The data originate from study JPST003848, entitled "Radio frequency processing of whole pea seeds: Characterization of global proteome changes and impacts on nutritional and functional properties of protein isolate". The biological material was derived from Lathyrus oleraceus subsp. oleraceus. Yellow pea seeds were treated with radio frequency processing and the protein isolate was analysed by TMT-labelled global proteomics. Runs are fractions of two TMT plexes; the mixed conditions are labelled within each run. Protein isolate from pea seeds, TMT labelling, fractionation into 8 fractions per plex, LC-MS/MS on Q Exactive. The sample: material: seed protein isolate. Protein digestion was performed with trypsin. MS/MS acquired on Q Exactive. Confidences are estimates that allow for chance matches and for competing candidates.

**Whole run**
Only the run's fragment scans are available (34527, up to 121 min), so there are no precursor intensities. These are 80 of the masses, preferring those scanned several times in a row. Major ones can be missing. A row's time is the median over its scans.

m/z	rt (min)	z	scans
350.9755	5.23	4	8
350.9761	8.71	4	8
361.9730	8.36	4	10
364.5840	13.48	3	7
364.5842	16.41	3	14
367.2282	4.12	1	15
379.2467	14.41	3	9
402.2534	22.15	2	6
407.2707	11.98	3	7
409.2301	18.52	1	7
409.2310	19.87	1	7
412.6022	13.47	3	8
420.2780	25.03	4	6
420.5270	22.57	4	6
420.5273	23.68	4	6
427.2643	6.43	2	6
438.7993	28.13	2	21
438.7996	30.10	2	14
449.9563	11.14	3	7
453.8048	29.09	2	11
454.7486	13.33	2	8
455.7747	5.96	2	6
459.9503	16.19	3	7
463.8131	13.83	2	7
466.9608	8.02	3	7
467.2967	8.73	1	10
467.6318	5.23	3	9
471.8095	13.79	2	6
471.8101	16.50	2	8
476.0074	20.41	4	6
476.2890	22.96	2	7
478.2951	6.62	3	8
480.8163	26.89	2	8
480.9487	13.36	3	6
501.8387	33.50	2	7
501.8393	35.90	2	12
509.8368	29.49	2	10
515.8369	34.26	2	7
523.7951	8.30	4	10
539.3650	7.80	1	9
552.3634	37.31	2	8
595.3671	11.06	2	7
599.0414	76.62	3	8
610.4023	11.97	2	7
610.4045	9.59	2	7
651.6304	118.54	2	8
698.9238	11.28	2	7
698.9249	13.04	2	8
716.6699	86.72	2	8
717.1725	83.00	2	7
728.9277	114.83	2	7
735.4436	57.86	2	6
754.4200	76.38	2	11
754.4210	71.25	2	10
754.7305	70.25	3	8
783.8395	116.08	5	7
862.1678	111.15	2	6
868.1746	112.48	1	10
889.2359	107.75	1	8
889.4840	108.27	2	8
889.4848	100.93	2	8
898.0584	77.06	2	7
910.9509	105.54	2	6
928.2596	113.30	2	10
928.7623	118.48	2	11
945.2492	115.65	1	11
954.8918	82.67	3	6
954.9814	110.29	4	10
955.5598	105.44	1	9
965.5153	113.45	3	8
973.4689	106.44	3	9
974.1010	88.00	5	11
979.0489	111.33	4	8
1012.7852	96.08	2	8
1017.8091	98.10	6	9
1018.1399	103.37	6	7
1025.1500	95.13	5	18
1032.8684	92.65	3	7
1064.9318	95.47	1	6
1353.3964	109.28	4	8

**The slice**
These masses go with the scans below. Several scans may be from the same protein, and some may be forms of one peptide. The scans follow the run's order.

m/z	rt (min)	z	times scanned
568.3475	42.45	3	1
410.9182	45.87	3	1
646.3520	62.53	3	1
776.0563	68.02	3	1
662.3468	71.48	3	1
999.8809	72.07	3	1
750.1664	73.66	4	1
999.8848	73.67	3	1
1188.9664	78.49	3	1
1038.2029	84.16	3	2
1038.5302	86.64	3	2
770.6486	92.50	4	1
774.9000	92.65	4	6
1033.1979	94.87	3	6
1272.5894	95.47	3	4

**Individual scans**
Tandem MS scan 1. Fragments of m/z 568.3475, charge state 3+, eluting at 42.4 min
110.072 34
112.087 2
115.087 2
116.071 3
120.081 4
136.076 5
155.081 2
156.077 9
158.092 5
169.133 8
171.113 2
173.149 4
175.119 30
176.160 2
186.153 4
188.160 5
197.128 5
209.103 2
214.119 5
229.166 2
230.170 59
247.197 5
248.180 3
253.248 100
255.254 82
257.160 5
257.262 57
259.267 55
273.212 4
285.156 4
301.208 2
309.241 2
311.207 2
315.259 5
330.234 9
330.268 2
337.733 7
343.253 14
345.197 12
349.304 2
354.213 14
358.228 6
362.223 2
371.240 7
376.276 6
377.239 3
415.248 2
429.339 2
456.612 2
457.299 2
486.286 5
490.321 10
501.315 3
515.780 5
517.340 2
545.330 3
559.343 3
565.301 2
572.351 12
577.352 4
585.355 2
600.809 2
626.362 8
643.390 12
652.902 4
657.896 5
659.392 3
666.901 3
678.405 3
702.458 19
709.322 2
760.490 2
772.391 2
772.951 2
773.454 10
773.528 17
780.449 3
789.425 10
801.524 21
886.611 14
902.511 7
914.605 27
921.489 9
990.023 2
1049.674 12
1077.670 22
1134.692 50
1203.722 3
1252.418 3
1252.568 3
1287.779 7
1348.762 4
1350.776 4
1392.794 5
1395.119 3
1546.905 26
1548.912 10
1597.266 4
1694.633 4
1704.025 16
Top candidate: (+229.16)-DK(+229.16)VLYGPTPVR
Chance of being right: 0.99
Source protein: Albumin-2 (P08688)
Labelled peaks:
ion	m/z
imm R-NH3	112.09
imm Y	136.08
y1-NH3	158.09
y1	175.12
cleaved tag	230.17
y2-NH3	257.16
b1	345.20
y3-NH3	354.21
y3	371.24
y6	626.36
b8-H2O 2+	657.90
b8 2+	666.90
b2	702.46
y7-NH3	772.39
a3	773.53
y7	789.43
b3	801.52
a4	886.61
y8	902.51
b4	914.61
a5	1049.67
b5	1077.67
b6	1134.69

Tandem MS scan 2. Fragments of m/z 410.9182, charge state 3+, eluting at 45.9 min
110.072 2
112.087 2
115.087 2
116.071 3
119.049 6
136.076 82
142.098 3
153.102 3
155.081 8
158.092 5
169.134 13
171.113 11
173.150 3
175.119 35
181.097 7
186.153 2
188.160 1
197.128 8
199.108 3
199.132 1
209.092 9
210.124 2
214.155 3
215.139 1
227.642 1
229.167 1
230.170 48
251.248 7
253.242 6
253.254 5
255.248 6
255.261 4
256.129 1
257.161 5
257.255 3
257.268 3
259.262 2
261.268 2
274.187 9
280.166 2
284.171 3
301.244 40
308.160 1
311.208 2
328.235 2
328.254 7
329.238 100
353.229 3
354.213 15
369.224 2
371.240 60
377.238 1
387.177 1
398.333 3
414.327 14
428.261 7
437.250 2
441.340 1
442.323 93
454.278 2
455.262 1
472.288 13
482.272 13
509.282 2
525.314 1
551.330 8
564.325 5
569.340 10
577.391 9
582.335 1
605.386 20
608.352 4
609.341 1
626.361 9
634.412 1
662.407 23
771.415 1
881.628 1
Compared with scan 1, this peptide measures about 472.29 Da lighter. Recurring here: scan 1's y1, y3 and y6. Shifted by that mass: that scan's b3 to 329.24 (b1 here), b4 to 442.32 (b2 here), b5 to 605.39 (b3 here), b6 to 662.41 (b4 here).
Top candidate: (+229.16)-VLYGPTPVR
Chance of being right: 0.99
Source protein: Albumin-2 (P08688)
Labelled peaks:
ion	m/z
imm R-NH3	112.09
imm Y	136.08
internal-GP	155.08
y1-NH3	158.09
internal-PV-CO	169.13
internal-PT-CO	171.11
y1	175.12
internal-PT-H2O	181.10
internal-PV	197.13
internal-PT	199.11
y4-H2O 2+	227.64
cleaved tag	230.17
internal-GPT	256.13
y2-NH3	257.16
y2	274.19
a1	301.24
b1	329.24
y3-H2O	353.23
y3-NH3	354.21
y3	371.24
a2	414.33
b2	442.32
y4-H2O	454.28
y4-NH3	455.26
y4	472.29
y5-H2O	551.33
y5	569.34
a3	577.39
b3	605.39
y6-H2O	608.35
y6-NH3	609.34
y6	626.36
a4	634.41
b4	662.41
y7-H2O	771.42

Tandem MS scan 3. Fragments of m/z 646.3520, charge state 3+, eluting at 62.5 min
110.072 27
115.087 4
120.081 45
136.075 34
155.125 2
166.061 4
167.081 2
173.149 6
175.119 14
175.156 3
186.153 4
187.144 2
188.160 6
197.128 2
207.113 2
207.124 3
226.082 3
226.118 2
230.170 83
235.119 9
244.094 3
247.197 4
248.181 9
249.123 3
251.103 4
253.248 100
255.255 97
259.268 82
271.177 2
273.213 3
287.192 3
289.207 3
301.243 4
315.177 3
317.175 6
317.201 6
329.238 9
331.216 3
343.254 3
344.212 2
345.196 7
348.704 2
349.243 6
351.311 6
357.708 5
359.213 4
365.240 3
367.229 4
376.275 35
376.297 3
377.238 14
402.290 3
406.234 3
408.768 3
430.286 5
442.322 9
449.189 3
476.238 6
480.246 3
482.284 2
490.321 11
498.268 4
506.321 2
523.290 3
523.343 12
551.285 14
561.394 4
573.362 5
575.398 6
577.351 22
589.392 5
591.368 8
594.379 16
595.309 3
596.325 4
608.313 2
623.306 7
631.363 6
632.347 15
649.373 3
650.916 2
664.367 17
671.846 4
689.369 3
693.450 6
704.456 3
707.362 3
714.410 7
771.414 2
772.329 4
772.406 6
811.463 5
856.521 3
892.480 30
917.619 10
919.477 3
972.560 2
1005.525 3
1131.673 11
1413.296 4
Top candidate: [+229.1629]-FCALIDYAPHSNK[+229.1629]
Chance of being right: 0.90
Source protein: Albumin-2 (P08688)
Labelled peaks:
ion	m/z
imm H	110.07
imm F	120.08
imm Y	136.08
cleaved tag	230.17
y4-H2O 2+	348.70
a1	349.24
y4 2+	357.71
y1	376.28
b1	377.24
y5 2+	406.23
b2	480.25
y2	490.32
y7 2+	523.29
b3	551.29
y3	577.35
b4	664.37
b10-H2O 2+	671.85
y4	714.41
y5	811.46
b6	892.48

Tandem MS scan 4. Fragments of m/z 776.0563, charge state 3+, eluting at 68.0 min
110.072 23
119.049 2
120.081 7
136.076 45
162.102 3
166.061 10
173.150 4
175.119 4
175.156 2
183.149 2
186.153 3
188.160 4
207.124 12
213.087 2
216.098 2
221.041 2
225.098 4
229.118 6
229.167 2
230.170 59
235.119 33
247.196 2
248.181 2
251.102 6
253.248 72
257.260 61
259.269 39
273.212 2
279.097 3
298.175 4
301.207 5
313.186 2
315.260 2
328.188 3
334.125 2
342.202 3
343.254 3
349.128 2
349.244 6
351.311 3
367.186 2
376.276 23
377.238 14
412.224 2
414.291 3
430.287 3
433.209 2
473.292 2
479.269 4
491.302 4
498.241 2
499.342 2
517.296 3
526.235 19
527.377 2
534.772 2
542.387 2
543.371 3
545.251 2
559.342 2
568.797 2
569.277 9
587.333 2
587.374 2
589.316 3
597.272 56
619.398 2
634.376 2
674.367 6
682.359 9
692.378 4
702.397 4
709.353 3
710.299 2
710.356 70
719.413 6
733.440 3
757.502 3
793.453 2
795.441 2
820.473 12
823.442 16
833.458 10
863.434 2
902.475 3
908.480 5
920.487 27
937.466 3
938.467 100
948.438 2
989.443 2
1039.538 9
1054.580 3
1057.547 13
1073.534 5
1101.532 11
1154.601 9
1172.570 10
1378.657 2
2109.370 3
Top candidate: [+229.1629]-FC[+45.9877]ALIDYAPHSNK[+100.0160]DK[+229.1629]
Chance of being right: 0.40
Other candidates: none of these (confidence 0.60)
Source protein: Albumin-2 (P08688), if the peptide is right
Labelled peaks:
ion	m/z
imm H	110.07
imm F	120.08
imm Y	136.08
internal-PH-CO	207.12
internal-C[+45.9877]A	221.04
internal-HS	225.10
internal-ID	229.12
cleaved tag	230.17
internal-PH	235.12
internal-DY-CO	251.10
internal-DY	279.10
internal-C[+45.9877]AL	334.13
internal-LID	342.20
a1	349.24
y1	376.28
b1	377.24
y2-H2O	473.29
y2	491.30
a2	498.24
b2	526.24
y7-H2O 2+	568.80
a3	569.28
b3	597.27
a4	682.36
b4	710.36
y3	719.41
a5	795.44
b5	823.44
y4	833.46
y5-H2O	902.48
y5	920.49
b6	938.47
y6-H2O	1039.54
y6	1057.55
a7	1073.53
b7	1101.53
y7	1154.60
b8	1172.57

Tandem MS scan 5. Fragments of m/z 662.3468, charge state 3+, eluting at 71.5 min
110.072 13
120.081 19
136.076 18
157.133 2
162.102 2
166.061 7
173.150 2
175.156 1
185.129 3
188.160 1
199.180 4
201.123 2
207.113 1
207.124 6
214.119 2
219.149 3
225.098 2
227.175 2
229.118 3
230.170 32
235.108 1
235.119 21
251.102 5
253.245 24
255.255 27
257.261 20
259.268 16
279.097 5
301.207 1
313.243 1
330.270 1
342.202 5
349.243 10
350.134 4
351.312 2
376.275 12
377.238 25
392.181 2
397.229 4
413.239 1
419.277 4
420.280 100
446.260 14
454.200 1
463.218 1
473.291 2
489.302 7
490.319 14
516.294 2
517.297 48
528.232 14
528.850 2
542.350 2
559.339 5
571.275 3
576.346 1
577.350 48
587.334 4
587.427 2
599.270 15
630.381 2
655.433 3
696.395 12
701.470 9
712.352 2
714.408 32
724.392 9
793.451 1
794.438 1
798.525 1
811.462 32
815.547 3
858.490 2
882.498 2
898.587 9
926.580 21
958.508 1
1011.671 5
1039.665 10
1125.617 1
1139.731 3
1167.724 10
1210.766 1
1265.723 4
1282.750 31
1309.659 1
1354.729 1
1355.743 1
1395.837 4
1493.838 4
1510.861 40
Top candidate: [+229.1629]-FC[+47.9847]ALIDYAPHSNK[+229.1629]
Chance of being right: 0.40
Other candidates: none of these (confidence 0.60)
Source protein: Albumin-2 (P08688), if the peptide is right
Labelled peaks:
ion	m/z
imm H	110.07
imm F	120.08
imm Y	136.08
cleaved tag	230.17
internal-LID	342.20
a1	349.24
internal-DYA	350.13
y1	376.28
b1	377.24
internal-IDY	392.18
y5-H2O 2+	397.23
internal-ALID	413.24
internal-IDYA	463.22
y2-NH3	473.29
y2	490.32
b2	528.23
y3-H2O	559.34
a3	571.28
y3	577.35
b3	599.27
y4-H2O	696.40
b4	712.35
y4	714.41
y5-H2O	793.45
y5-NH3	794.44
y5	811.46
y6	882.50

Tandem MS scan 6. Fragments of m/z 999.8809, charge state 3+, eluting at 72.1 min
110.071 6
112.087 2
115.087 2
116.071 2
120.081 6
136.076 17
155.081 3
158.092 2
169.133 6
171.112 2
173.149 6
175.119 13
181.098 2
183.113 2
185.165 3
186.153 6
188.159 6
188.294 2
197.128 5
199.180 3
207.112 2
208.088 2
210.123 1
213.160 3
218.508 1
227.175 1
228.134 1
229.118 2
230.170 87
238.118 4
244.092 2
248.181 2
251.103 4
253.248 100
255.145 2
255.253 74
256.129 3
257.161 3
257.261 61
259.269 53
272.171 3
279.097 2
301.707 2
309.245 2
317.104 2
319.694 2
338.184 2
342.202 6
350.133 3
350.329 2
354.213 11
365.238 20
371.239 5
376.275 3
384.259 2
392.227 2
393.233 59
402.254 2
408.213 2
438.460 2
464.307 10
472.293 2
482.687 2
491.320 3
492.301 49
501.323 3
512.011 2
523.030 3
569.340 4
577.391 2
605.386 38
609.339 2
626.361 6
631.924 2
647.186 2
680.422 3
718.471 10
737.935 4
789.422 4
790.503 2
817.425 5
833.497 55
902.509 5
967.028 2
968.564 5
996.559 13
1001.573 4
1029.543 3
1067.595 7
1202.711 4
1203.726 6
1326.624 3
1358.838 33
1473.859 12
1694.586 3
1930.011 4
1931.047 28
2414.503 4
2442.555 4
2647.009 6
Against scan 1, the neutral mass is about 1294.60 Da heavier. The peaks in common include scan 1's y1, y3, y6, y7 and y8.
Top candidate: (+229.16)-YVLLDYAPGTSN(+0.98)DK(+229.16)VLYGPTPVR
Chance of being right: 0.90
Source protein: Albumin-2 (P08688)
Labelled peaks:
ion	m/z
imm R-NH3	112.09
imm Y	136.08
internal-PG	155.08
y1-NH3	158.09
internal-PV-CO	169.13
y1	175.12
internal-VL-CO	185.17
internal-PV	197.13
internal-LL-CO	199.18
internal-VL	213.16
internal-LL	227.18
y4-NH3 2+	228.13
internal-LD	229.12
cleaved tag	230.17
internal-PGT-H2O	238.12
internal-DY-CO	251.10
internal-PGT	256.13
y2-NH3	257.16
internal-DY	279.10
internal-LLD	342.20
internal-DYA	350.13
y3-NH3	354.21
a1	365.24
y3	371.24
b1	393.23
a2	464.31
b2	492.30
y5	569.34
a3	577.39
b3	605.39
y6-NH3	609.34
y6	626.36
b4	718.47
y7	789.42
b5	833.50
y8	902.51
a6	968.56
b6	996.56
y9	1001.57
b7	1067.60
y10	1358.84
y11	1473.86
y16	1931.05

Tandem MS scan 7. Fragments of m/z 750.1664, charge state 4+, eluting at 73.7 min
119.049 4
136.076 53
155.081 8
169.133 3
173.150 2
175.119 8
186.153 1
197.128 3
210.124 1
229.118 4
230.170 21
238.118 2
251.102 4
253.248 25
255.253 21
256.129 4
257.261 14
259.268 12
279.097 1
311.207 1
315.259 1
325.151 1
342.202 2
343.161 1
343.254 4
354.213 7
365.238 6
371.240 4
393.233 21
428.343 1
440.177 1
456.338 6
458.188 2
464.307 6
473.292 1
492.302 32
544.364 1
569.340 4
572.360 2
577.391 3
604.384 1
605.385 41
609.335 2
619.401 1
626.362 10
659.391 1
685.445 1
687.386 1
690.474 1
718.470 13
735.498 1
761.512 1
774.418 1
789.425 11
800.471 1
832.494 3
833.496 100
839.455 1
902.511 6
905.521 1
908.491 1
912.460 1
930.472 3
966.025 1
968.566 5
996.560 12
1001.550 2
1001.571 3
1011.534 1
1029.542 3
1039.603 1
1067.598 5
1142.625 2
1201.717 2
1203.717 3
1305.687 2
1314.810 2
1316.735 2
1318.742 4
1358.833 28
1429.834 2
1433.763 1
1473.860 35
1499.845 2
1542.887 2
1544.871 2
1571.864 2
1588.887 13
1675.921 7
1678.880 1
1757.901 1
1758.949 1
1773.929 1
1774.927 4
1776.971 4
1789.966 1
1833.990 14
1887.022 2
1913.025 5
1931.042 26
The same neutral mass as scan 6, at another charge, but 2 min later. The peaks in common include that scan's y5, y6, y7, y8, y9, y10, y11 and y16.
Top candidate: (+229.16)-YVLLDYAPGTSN(+0.98)DK(+229.16)VLYGPTPVR
Chance of being right: 0.98
Source protein: Albumin-2 (P08688)
Labelled peaks:
ion	m/z
imm Y	136.08
internal-PG	155.08
internal-PV-CO	169.13
y1	175.12
internal-PV	197.13
internal-LD	229.12
cleaved tag	230.17
internal-PGT-H2O	238.12
internal-DY-CO	251.10
internal-PGT	256.13
internal-DY	279.10
internal-LLD	342.20
internal-PGTS	343.16
y3-NH3	354.21
a1	365.24
y3	371.24
b1	393.23
internal-PGTSN(+0.98)	458.19
a2	464.31
internal-DK(+229.16)	473.29
b2	492.30
y5	569.34
internal-DK(+229.16)V	572.36
a3	577.39
b3	605.39
y6-NH3	609.34
y6	626.36
internal-DK(+229.16)VL	685.45
internal-N(+0.98)DK(+229.16)V	687.39
a4	690.47
b4	718.47
y7	789.43
b5	833.50
y8	902.51
y15-H2O 2+	908.49
y16 2+	966.03
a6	968.57
b6	996.56
y17 2+	1001.55
y9	1001.57
a7	1039.60
b7	1067.60
b20-NH3 2+	1305.69
y10	1358.83
y11	1473.86
y12-NH3	1571.86
y12	1588.89
y13	1675.92
y14-H2O	1758.95
y14	1776.97
y15	1833.99
y16-H2O	1913.03
y16	1931.04

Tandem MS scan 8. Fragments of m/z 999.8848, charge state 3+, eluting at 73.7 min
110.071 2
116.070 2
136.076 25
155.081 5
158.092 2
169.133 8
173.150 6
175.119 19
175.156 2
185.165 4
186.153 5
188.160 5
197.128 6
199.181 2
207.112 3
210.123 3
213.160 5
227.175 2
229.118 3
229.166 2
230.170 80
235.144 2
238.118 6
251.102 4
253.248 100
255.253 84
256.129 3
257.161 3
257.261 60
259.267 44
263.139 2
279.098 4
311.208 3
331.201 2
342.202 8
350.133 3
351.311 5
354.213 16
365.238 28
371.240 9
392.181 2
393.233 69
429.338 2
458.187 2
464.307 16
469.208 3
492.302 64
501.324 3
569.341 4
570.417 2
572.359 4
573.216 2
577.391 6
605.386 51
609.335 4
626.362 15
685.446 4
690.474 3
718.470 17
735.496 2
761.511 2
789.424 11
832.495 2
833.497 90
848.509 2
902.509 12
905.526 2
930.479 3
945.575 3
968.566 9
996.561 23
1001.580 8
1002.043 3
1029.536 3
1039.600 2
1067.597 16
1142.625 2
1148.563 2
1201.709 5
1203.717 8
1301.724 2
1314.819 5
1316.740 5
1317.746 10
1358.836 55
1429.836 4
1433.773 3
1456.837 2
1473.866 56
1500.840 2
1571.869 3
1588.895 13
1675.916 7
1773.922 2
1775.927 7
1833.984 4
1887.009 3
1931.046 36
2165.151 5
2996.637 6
The same neutral mass as scan 7, in a different charge state and at about the same time. The peaks in common include that scan's y8, y9, y10, y11, y12, y13, y15 and y16.
Top candidate: (+229.16)-YVLLDYAPGTSN(+0.98)DK(+229.16)VLYGPTPVR
Chance of being right: 0.99
Source protein: Albumin-2 (P08688)
Labelled peaks:
ion	m/z
imm Y	136.08
internal-PG	155.08
y1-NH3	158.09
internal-PV-CO	169.13
y1	175.12
internal-VL-CO	185.17
internal-PV	197.13
internal-LL-CO	199.18
internal-VL	213.16
internal-LL	227.18
internal-LD	229.12
cleaved tag	230.17
internal-PGT-H2O	238.12
internal-DY-CO	251.10
internal-PGT	256.13
y2-NH3	257.16
internal-DY	279.10
internal-LLD	342.20
internal-DYA	350.13
y3-NH3	354.21
a1	365.24
y3	371.24
internal-LDY	392.18
b1	393.23
internal-PGTSN(+0.98)	458.19
a2	464.31
b2	492.30
y5	569.34
internal-K(+229.16)VL	570.42
internal-DK(+229.16)V	572.36
internal-PGTSN(+0.98)D	573.22
a3	577.39
b3	605.39
y6-NH3	609.34
y6	626.36
internal-DK(+229.16)VL	685.45
a4	690.47
b4	718.47
y7	789.42
b5	833.50
y8	902.51
a6	968.57
b6	996.56
y9	1001.58
a7	1039.60
b7	1067.60
y10	1358.84
y11-NH3	1456.84
y11	1473.87
y12-NH3	1571.87
y12	1588.90
y13	1675.92
y15	1833.98
y16	1931.05
y18	2165.15

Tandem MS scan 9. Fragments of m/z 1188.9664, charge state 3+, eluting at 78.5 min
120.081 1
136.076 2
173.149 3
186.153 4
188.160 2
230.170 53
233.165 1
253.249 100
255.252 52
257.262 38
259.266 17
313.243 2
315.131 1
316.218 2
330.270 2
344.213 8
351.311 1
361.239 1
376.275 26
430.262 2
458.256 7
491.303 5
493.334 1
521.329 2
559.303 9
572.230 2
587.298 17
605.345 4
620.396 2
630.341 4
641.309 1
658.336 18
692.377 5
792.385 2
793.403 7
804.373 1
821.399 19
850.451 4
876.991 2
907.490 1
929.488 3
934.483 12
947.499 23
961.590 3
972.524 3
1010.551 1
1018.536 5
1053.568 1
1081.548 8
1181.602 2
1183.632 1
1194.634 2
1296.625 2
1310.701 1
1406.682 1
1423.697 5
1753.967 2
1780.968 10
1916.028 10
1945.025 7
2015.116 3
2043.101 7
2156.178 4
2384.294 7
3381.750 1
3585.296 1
Top candidate: (+229.16)-NNEAYLFINDK(+229.16)YVLLDYAPGTSNDK(+229.16)
Chance of being right: 0.99
Source protein: Albumin-2 (P08688)
Labelled peaks:
ion	m/z
imm F	120.08
imm Y	136.08
cleaved tag	230.17
internal-NEA	315.13
a1	316.22
b1	344.21
y1	376.28
a2	430.26
b2	458.26
y2	491.30
internal-K(+229.16)Y-CO	493.33
internal-K(+229.16)Y	521.33
a3	559.30
internal-PGTSND	572.23
b3	587.30
y3	605.35
internal-K(+229.16)YV	620.40
a4	630.34
b4-NH3	641.31
b4	658.34
y4	692.38
a5	793.40
b5-NH3	804.37
b5	821.40
y6	850.45
y7-H2O	929.49
b6	934.48
y7	947.50
b12 2+	972.52
y8	1018.54
b7	1081.55
y9	1181.60
b8	1194.63
y10	1296.63
b10-NH3	1406.68
b10	1423.70
b11	1780.97
b13	2043.10
b14	2156.18
b16	2384.29

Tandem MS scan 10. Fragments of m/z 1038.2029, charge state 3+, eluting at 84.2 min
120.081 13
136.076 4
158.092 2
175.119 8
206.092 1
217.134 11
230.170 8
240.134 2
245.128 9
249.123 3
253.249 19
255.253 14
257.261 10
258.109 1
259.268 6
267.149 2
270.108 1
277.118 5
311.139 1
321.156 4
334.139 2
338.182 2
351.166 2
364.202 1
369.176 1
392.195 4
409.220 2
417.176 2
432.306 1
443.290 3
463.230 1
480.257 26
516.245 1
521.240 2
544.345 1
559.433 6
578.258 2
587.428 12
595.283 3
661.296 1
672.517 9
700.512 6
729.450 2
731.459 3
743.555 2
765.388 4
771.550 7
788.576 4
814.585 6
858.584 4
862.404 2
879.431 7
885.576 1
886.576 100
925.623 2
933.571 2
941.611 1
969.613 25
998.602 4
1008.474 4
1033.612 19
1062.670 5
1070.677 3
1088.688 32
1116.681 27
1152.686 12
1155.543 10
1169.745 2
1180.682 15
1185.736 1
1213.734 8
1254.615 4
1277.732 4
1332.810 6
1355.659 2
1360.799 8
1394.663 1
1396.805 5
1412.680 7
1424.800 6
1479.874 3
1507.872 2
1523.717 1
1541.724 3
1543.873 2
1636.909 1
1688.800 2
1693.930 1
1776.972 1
Top candidate: (+229.16)-K(+229.16)IADM(+15.99)FPFFEGTVFENGIDAAYR
Chance of being right: 0.99
Source protein: Albumin-2 (P08688)
Labelled peaks:
ion	m/z
imm F	120.08
imm Y	136.08
y1-NH3	158.09
y1	175.12
internal-FP-CO	217.13
cleaved tag	230.17
internal-FP	245.13
internal-FE-CO	249.12
internal-DAA	258.11
internal-FE	277.12
y2-NH3	321.16
internal-FEG	334.14
y2	338.18
y3-NH3	392.20
y3	409.22
y4-NH3	463.23
y4	480.26
internal-PFFE	521.24
a1	559.43
y5-NH3	578.26
b1	587.43
y5	595.28
a2	672.52
b2	700.51
a3	743.56
y7	765.39
b3	771.55
a4	858.58
y8-NH3	862.40
y8	879.43
b4	886.58
b5-CH4SO	969.61
y9	1008.47
b5	1033.61
b6-CH4SO	1116.68
a6	1152.69
y10	1155.54
b6	1180.68
b7-CH4SO	1213.73
y11	1254.62
b7	1277.73
y12	1355.66
b8-CH4SO	1360.80
y13-H2O	1394.66
a8	1396.81
y13	1412.68
b8	1424.80
b9-CH4SO	1507.87
y14-H2O	1523.72
y14	1541.72
b10-CH4SO	1636.91
y15	1688.80
b11-CH4SO	1693.93

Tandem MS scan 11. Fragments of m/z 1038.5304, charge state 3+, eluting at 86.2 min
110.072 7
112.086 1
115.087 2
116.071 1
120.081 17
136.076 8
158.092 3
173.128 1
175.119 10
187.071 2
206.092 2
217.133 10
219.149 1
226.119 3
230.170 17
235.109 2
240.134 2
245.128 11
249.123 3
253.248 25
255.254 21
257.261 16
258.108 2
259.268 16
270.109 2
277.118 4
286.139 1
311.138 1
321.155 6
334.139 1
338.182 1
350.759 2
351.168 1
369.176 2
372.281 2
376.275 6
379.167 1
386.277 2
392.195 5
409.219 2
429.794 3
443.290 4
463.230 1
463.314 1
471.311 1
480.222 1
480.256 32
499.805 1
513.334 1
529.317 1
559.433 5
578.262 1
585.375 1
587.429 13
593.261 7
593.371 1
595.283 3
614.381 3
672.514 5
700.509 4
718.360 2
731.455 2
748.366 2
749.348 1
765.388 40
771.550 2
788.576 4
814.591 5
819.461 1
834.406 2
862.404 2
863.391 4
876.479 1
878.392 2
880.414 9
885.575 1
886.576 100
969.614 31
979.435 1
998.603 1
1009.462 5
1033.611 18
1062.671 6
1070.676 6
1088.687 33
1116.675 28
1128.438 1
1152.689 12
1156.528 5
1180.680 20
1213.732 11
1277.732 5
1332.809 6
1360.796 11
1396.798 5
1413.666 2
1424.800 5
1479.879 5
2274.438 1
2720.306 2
Compared with scan 10, this peptide measures about 0.98 Da heavier. Recurring here: that scan's b7, b8, y1, y2, y3, y4, y5 and y7. Moved by the same mass: that scan's y8 to 880.41, y9 to 1009.46, y10 to 1156.53, y13 to 1413.67.
Top candidate: (+229.16)-K(+229.16)IADM(+15.99)FPFFEGTVFEN(+0.98)GIDAAYR
Chance of being right: 0.99
Source protein: Albumin-2 (P08688)
Labelled peaks:
ion	m/z
imm R-NH3	112.09
imm F	120.08
imm Y	136.08
y1-NH3	158.09
y1	175.12
internal-AD	187.07
internal-FP-CO	217.13
cleaved tag	230.17
internal-AY	235.11
internal-FP	245.13
internal-FE-CO	249.12
internal-DAA	258.11
internal-FE	277.12
internal-N(+0.98)GI	286.14
y2-NH3	321.16
internal-FEG	334.14
y2	338.18
b2 2+	350.76
b3 2+	386.28
y3-NH3	392.20
y3	409.22
y4-NH3	463.23
y4	480.26
a1	559.43
y5-NH3	578.26
b1	587.43
y5	595.28
a2	672.51
b2	700.51
y7-NH3	748.37
y7	765.39
b3	771.55
y8-H2O	862.40
y8-NH3	863.39
y8	880.41
b4	886.58
b5-CH4SO	969.61
y9	1009.46
b5	1033.61
b6-CH4SO	1116.68
a6	1152.69
y10	1156.53
b6	1180.68
b7-CH4SO	1213.73
b7	1277.73
b8-CH4SO	1360.80
a8	1396.80
y13	1413.67
b8	1424.80

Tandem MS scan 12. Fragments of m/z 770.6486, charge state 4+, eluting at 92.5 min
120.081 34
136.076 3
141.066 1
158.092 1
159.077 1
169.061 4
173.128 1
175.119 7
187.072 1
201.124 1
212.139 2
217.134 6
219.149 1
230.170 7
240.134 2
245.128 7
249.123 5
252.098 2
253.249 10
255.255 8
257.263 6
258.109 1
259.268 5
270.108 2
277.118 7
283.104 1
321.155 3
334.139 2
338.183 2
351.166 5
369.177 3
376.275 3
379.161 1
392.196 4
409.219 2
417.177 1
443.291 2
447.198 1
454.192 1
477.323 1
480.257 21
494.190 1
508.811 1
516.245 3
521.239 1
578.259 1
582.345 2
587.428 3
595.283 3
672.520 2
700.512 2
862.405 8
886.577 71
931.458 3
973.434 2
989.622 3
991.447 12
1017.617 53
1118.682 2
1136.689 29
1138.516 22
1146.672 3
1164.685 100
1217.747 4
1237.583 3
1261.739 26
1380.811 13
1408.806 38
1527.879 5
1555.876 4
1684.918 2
Against scan 10, this peptide measures about 33.02 Da lighter. The peaks in common include scan 10's b1, b2, b4, y1, y2, y3, y4 and y5.
Top candidate: (+229.16)-K(+229.16)IADMFPFFEGTVFEN(-17.03)GIDAAYR
Chance of being right: 0.70
Other candidates: none of these (confidence 0.30)
Source protein: Albumin-2 (P08688), if the peptide is right
Labelled peaks:
ion	m/z
imm F	120.08
imm Y	136.08
internal-GT-H2O	141.07
y1-NH3	158.09
internal-GT	159.08
internal-TV-CO	173.13
y1	175.12
internal-AD	187.07
internal-TV	201.12
internal-FP-CO	217.13
cleaved tag	230.17
internal-FP	245.13
internal-FE-CO	249.12
internal-DAA	258.11
internal-FE	277.12
y2-NH3	321.16
internal-FEG	334.14
y2	338.18
y3-NH3	392.20
y3	409.22
y4	480.26
internal-PFFE	521.24
y5-NH3	578.26
b1	587.43
y5	595.28
a2	672.52
b2	700.51
y8	862.41
b4	886.58
y9-H2O	973.43
a5	989.62
y9	991.45
b5	1017.62
a6	1136.69
y10	1138.52
b6-H2O	1146.67
b6	1164.69
y11	1237.58
b7	1261.74
a8	1380.81
b8	1408.81
a9	1527.88
b9	1555.88
b10	1684.92

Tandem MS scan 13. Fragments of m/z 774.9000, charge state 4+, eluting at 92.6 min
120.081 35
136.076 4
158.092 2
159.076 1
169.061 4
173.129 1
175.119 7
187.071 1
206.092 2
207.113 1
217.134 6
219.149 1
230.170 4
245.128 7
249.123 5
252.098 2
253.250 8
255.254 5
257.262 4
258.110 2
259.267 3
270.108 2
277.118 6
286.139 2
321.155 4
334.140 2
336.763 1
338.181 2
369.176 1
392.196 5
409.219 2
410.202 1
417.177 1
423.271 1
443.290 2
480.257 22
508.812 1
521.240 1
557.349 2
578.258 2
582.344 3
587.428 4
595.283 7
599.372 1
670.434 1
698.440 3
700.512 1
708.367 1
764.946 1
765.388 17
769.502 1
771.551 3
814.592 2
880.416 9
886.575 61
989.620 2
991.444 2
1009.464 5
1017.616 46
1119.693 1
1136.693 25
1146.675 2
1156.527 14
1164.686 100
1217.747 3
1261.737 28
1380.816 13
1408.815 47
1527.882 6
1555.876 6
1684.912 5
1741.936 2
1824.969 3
Compared with scan 10, the neutral mass is about 16.02 Da lighter. The peaks in common include that scan's b3, b4, y1, y2, y3, y4, y5 and y7. Moved by the same mass: that scan's b5 to 1017.62, b6 to 1164.69, b7 to 1261.74, b8 to 1408.82.
Top candidate: (+229.16)-K(+229.16)IADMFPFFEGTVFENGIDAAYR
Chance of being right: 0.90
Source protein: Albumin-2 (P08688)
Labelled peaks:
ion	m/z
imm F	120.08
imm Y	136.08
y1-NH3	158.09
internal-GT	159.08
y1	175.12
internal-AD	187.07
internal-FP-CO	217.13
cleaved tag	230.17
internal-FP	245.13
internal-FE-CO	249.12
internal-DAA	258.11
internal-FE	277.12
internal-GID	286.14
y2-NH3	321.16
internal-FEG	334.14
y2	338.18
y3-NH3	392.20
y3	409.22
y4	480.26
internal-PFFE	521.24
y5-NH3	578.26
b1	587.43
y5	595.28
b2	700.51
y6	708.37
y7	765.39
b3	771.55
b4	886.58
a5	989.62
y9-NH3	991.44
b5	1017.62
a6	1136.69
b6-H2O	1146.68
b6	1164.69
b7	1261.74
a8	1380.82
b8	1408.82
a9	1527.88
b9	1555.88
b10	1684.91
b11	1741.94
b12-H2O	1824.97

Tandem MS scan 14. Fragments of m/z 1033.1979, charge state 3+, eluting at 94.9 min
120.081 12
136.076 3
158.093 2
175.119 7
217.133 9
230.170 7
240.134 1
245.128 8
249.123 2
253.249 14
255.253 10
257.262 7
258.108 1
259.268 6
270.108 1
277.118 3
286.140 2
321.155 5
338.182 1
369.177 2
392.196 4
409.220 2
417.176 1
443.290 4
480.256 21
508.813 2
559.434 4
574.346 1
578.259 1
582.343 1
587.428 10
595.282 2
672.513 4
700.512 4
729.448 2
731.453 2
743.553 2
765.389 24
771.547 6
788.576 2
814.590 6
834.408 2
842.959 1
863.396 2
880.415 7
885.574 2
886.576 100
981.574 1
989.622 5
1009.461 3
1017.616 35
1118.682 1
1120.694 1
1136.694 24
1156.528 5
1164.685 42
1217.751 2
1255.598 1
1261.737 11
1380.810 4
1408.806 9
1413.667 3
Compared with scan 13, the neutral mass is about 1.00 Da heavier. Recurring here: that scan's b7, b8, y1, y2, y3, y4, y5 and y7.
Top candidate: (+229.16)-K(+229.16)IADMFPFFEGTVFEN(+0.98)GIDAAYR
Chance of being right: 0.99
Source protein: Albumin-2 (P08688)
Labelled peaks:
ion	m/z
imm F	120.08
imm Y	136.08
y1-NH3	158.09
y1	175.12
internal-FP-CO	217.13
cleaved tag	230.17
internal-FP	245.13
internal-FE-CO	249.12
internal-DAA	258.11
internal-FE	277.12
internal-N(+0.98)GI	286.14
y2-NH3	321.16
y2	338.18
y3-NH3	392.20
y3	409.22
y4	480.26
a1	559.43
y5-NH3	578.26
b1	587.43
y5	595.28
a2	672.51
b2	700.51
a3	743.55
y7	765.39
b3	771.55
b10 2+	842.96
y8-NH3	863.40
y8	880.42
b4	886.58
a5	989.62
y9	1009.46
b5	1017.62
a6	1136.69
y10	1156.53
b6	1164.69
y11	1255.60
b7	1261.74
a8	1380.81
b8	1408.81
y13	1413.67

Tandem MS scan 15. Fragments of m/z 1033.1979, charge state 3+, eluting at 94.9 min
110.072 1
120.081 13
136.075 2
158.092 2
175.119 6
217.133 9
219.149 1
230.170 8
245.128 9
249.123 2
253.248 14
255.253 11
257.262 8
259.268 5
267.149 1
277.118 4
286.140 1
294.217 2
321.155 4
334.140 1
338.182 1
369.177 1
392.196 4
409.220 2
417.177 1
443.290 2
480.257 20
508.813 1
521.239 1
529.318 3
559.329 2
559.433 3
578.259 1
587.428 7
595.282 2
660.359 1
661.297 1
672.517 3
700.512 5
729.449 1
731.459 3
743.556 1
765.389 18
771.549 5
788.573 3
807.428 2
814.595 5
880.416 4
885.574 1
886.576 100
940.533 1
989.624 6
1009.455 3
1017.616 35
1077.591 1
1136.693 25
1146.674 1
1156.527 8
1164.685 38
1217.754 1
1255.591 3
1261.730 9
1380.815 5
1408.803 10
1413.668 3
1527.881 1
Same precursor as scan 14 and at about the same time. The peaks in common include that scan's y4, y5, y7, y8, y9, y10, y11 and y13.
Top candidate: (+229.16)-K(+229.16)IADMFPFFEGTVFEN(+0.98)GIDAAYR
Chance of being right: 0.99
Source protein: Albumin-2 (P08688)
Labelled peaks:
ion	m/z
imm F	120.08
imm Y	136.08
y1-NH3	158.09
y1	175.12
internal-FP-CO	217.13
cleaved tag	230.17
internal-FP	245.13
internal-FE-CO	249.12
internal-FE	277.12
internal-N(+0.98)GI	286.14
b1 2+	294.22
y2-NH3	321.16
internal-FEG	334.14
y2	338.18
y3-NH3	392.20
y3	409.22
y4	480.26
internal-PFFE	521.24
a1	559.43
y5-NH3	578.26
b1	587.43
y5	595.28
a2	672.52
b2	700.51
a3	743.56
y7	765.39
b3	771.55
y8	880.42
b4	886.58
a5	989.62
y9	1009.46
b5	1017.62
a6	1136.69
b6-H2O	1146.67
y10	1156.53
b6	1164.69
y11	1255.59
b7	1261.73
a8	1380.82
b8	1408.80
y13	1413.67

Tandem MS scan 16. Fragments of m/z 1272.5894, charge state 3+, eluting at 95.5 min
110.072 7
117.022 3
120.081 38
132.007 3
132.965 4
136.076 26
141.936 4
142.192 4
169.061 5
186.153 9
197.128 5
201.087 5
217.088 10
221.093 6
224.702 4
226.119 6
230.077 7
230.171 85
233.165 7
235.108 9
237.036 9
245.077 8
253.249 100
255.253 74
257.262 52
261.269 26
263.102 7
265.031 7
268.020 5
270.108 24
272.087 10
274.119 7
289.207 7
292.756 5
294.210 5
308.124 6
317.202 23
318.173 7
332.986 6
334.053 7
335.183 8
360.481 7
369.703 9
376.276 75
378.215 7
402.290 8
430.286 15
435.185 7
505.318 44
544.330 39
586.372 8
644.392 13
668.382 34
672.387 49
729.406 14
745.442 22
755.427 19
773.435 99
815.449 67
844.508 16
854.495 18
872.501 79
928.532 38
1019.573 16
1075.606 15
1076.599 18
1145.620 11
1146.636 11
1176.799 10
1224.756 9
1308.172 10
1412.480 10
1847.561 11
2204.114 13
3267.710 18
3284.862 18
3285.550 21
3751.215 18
Top candidate: [+229.1629]-SLNQTVFGSYGVDC[+45.9877]SFDTDNDEAFIFYEK[+229.1629]
Chance of being right: 0.90
Source protein: Albumin-2 (P08688)
Labelled peaks:
ion	m/z
imm F	120.08
imm Y	136.08
internal-EA	201.09
internal-YG	221.09
internal-DN	230.08
cleaved tag	230.17
internal-SF	235.11
internal-C[+45.9877]S	237.04
internal-DE	245.08
internal-FD	263.10
internal-DC[+45.9877]	265.03
a1	289.21
internal-GSY	308.12
b1	317.20
y1	376.28
a2	402.29
b2	430.29
internal-YGVD	435.19
y2	505.32
b3	544.33
a4	644.39
y3	668.38
b4	672.39
a5	745.44
b5-H2O	755.43
b5	773.44
y4	815.45
a6	844.51
b6-H2O	854.50
b6	872.50
y5	928.53
b7	1019.57
y6	1075.61
b8	1076.60
b9-H2O	1145.62
y7	1146.64

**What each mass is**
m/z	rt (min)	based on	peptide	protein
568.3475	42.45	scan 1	(+229.16)-DK(+229.16)VLYGPTPVR	Albumin-2 (P08688)
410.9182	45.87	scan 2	(+229.16)-VLYGPTPVR	Albumin-2 (P08688)
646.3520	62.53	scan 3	[+229.1629]-FCALIDYAPHSNK[+229.1629]	Albumin-2 (P08688)
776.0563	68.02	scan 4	[+229.1629]-FC[+45.9877]ALIDYAPHSNK[+100.0160]DK[+229.1629] (only a guess)	Albumin-2 (P08688), if the peptide is right
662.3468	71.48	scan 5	[+229.1629]-FC[+47.9847]ALIDYAPHSNK[+229.1629] (only a guess)	Albumin-2 (P08688), if the peptide is right
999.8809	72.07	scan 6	(+229.16)-YVLLDYAPGTSN(+0.98)DK(+229.16)VLYGPTPVR	Albumin-2 (P08688)
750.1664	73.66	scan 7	(+229.16)-YVLLDYAPGTSN(+0.98)DK(+229.16)VLYGPTPVR	Albumin-2 (P08688)
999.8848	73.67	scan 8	(+229.16)-YVLLDYAPGTSN(+0.98)DK(+229.16)VLYGPTPVR	Albumin-2 (P08688)
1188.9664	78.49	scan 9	(+229.16)-NNEAYLFINDK(+229.16)YVLLDYAPGTSNDK(+229.16)	Albumin-2 (P08688)
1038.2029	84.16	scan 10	(+229.16)-K(+229.16)IADM(+15.99)FPFFEGTVFENGIDAAYR	Albumin-2 (P08688)
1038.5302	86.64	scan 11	(+229.16)-K(+229.16)IADM(+15.99)FPFFEGTVFEN(+0.98)GIDAAYR	Albumin-2 (P08688)
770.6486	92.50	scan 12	(+229.16)-K(+229.16)IADMFPFFEGTVFEN(-17.03)GIDAAYR (uncertain)	Albumin-2 (P08688), if the peptide is right
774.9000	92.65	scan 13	(+229.16)-K(+229.16)IADMFPFFEGTVFENGIDAAYR	Albumin-2 (P08688)
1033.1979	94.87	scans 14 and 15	(+229.16)-K(+229.16)IADMFPFFEGTVFEN(+0.98)GIDAAYR	Albumin-2 (P08688)
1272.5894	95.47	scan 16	[+229.1629]-SLNQTVFGSYGVDC[+45.9877]SFDTDNDEAFIFYEK[+229.1629]	Albumin-2 (P08688)

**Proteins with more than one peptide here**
- Scans 1, 2, 3, 6, 7, 8, 9, 10, 11, 13, 14, 15 and 16: 7 peptides of Albumin-2 (P08688). These scans cover residues 16-49, 54-95 and 104-126 of its 231 residues. Scans 4, 5 and 12 may belong here too.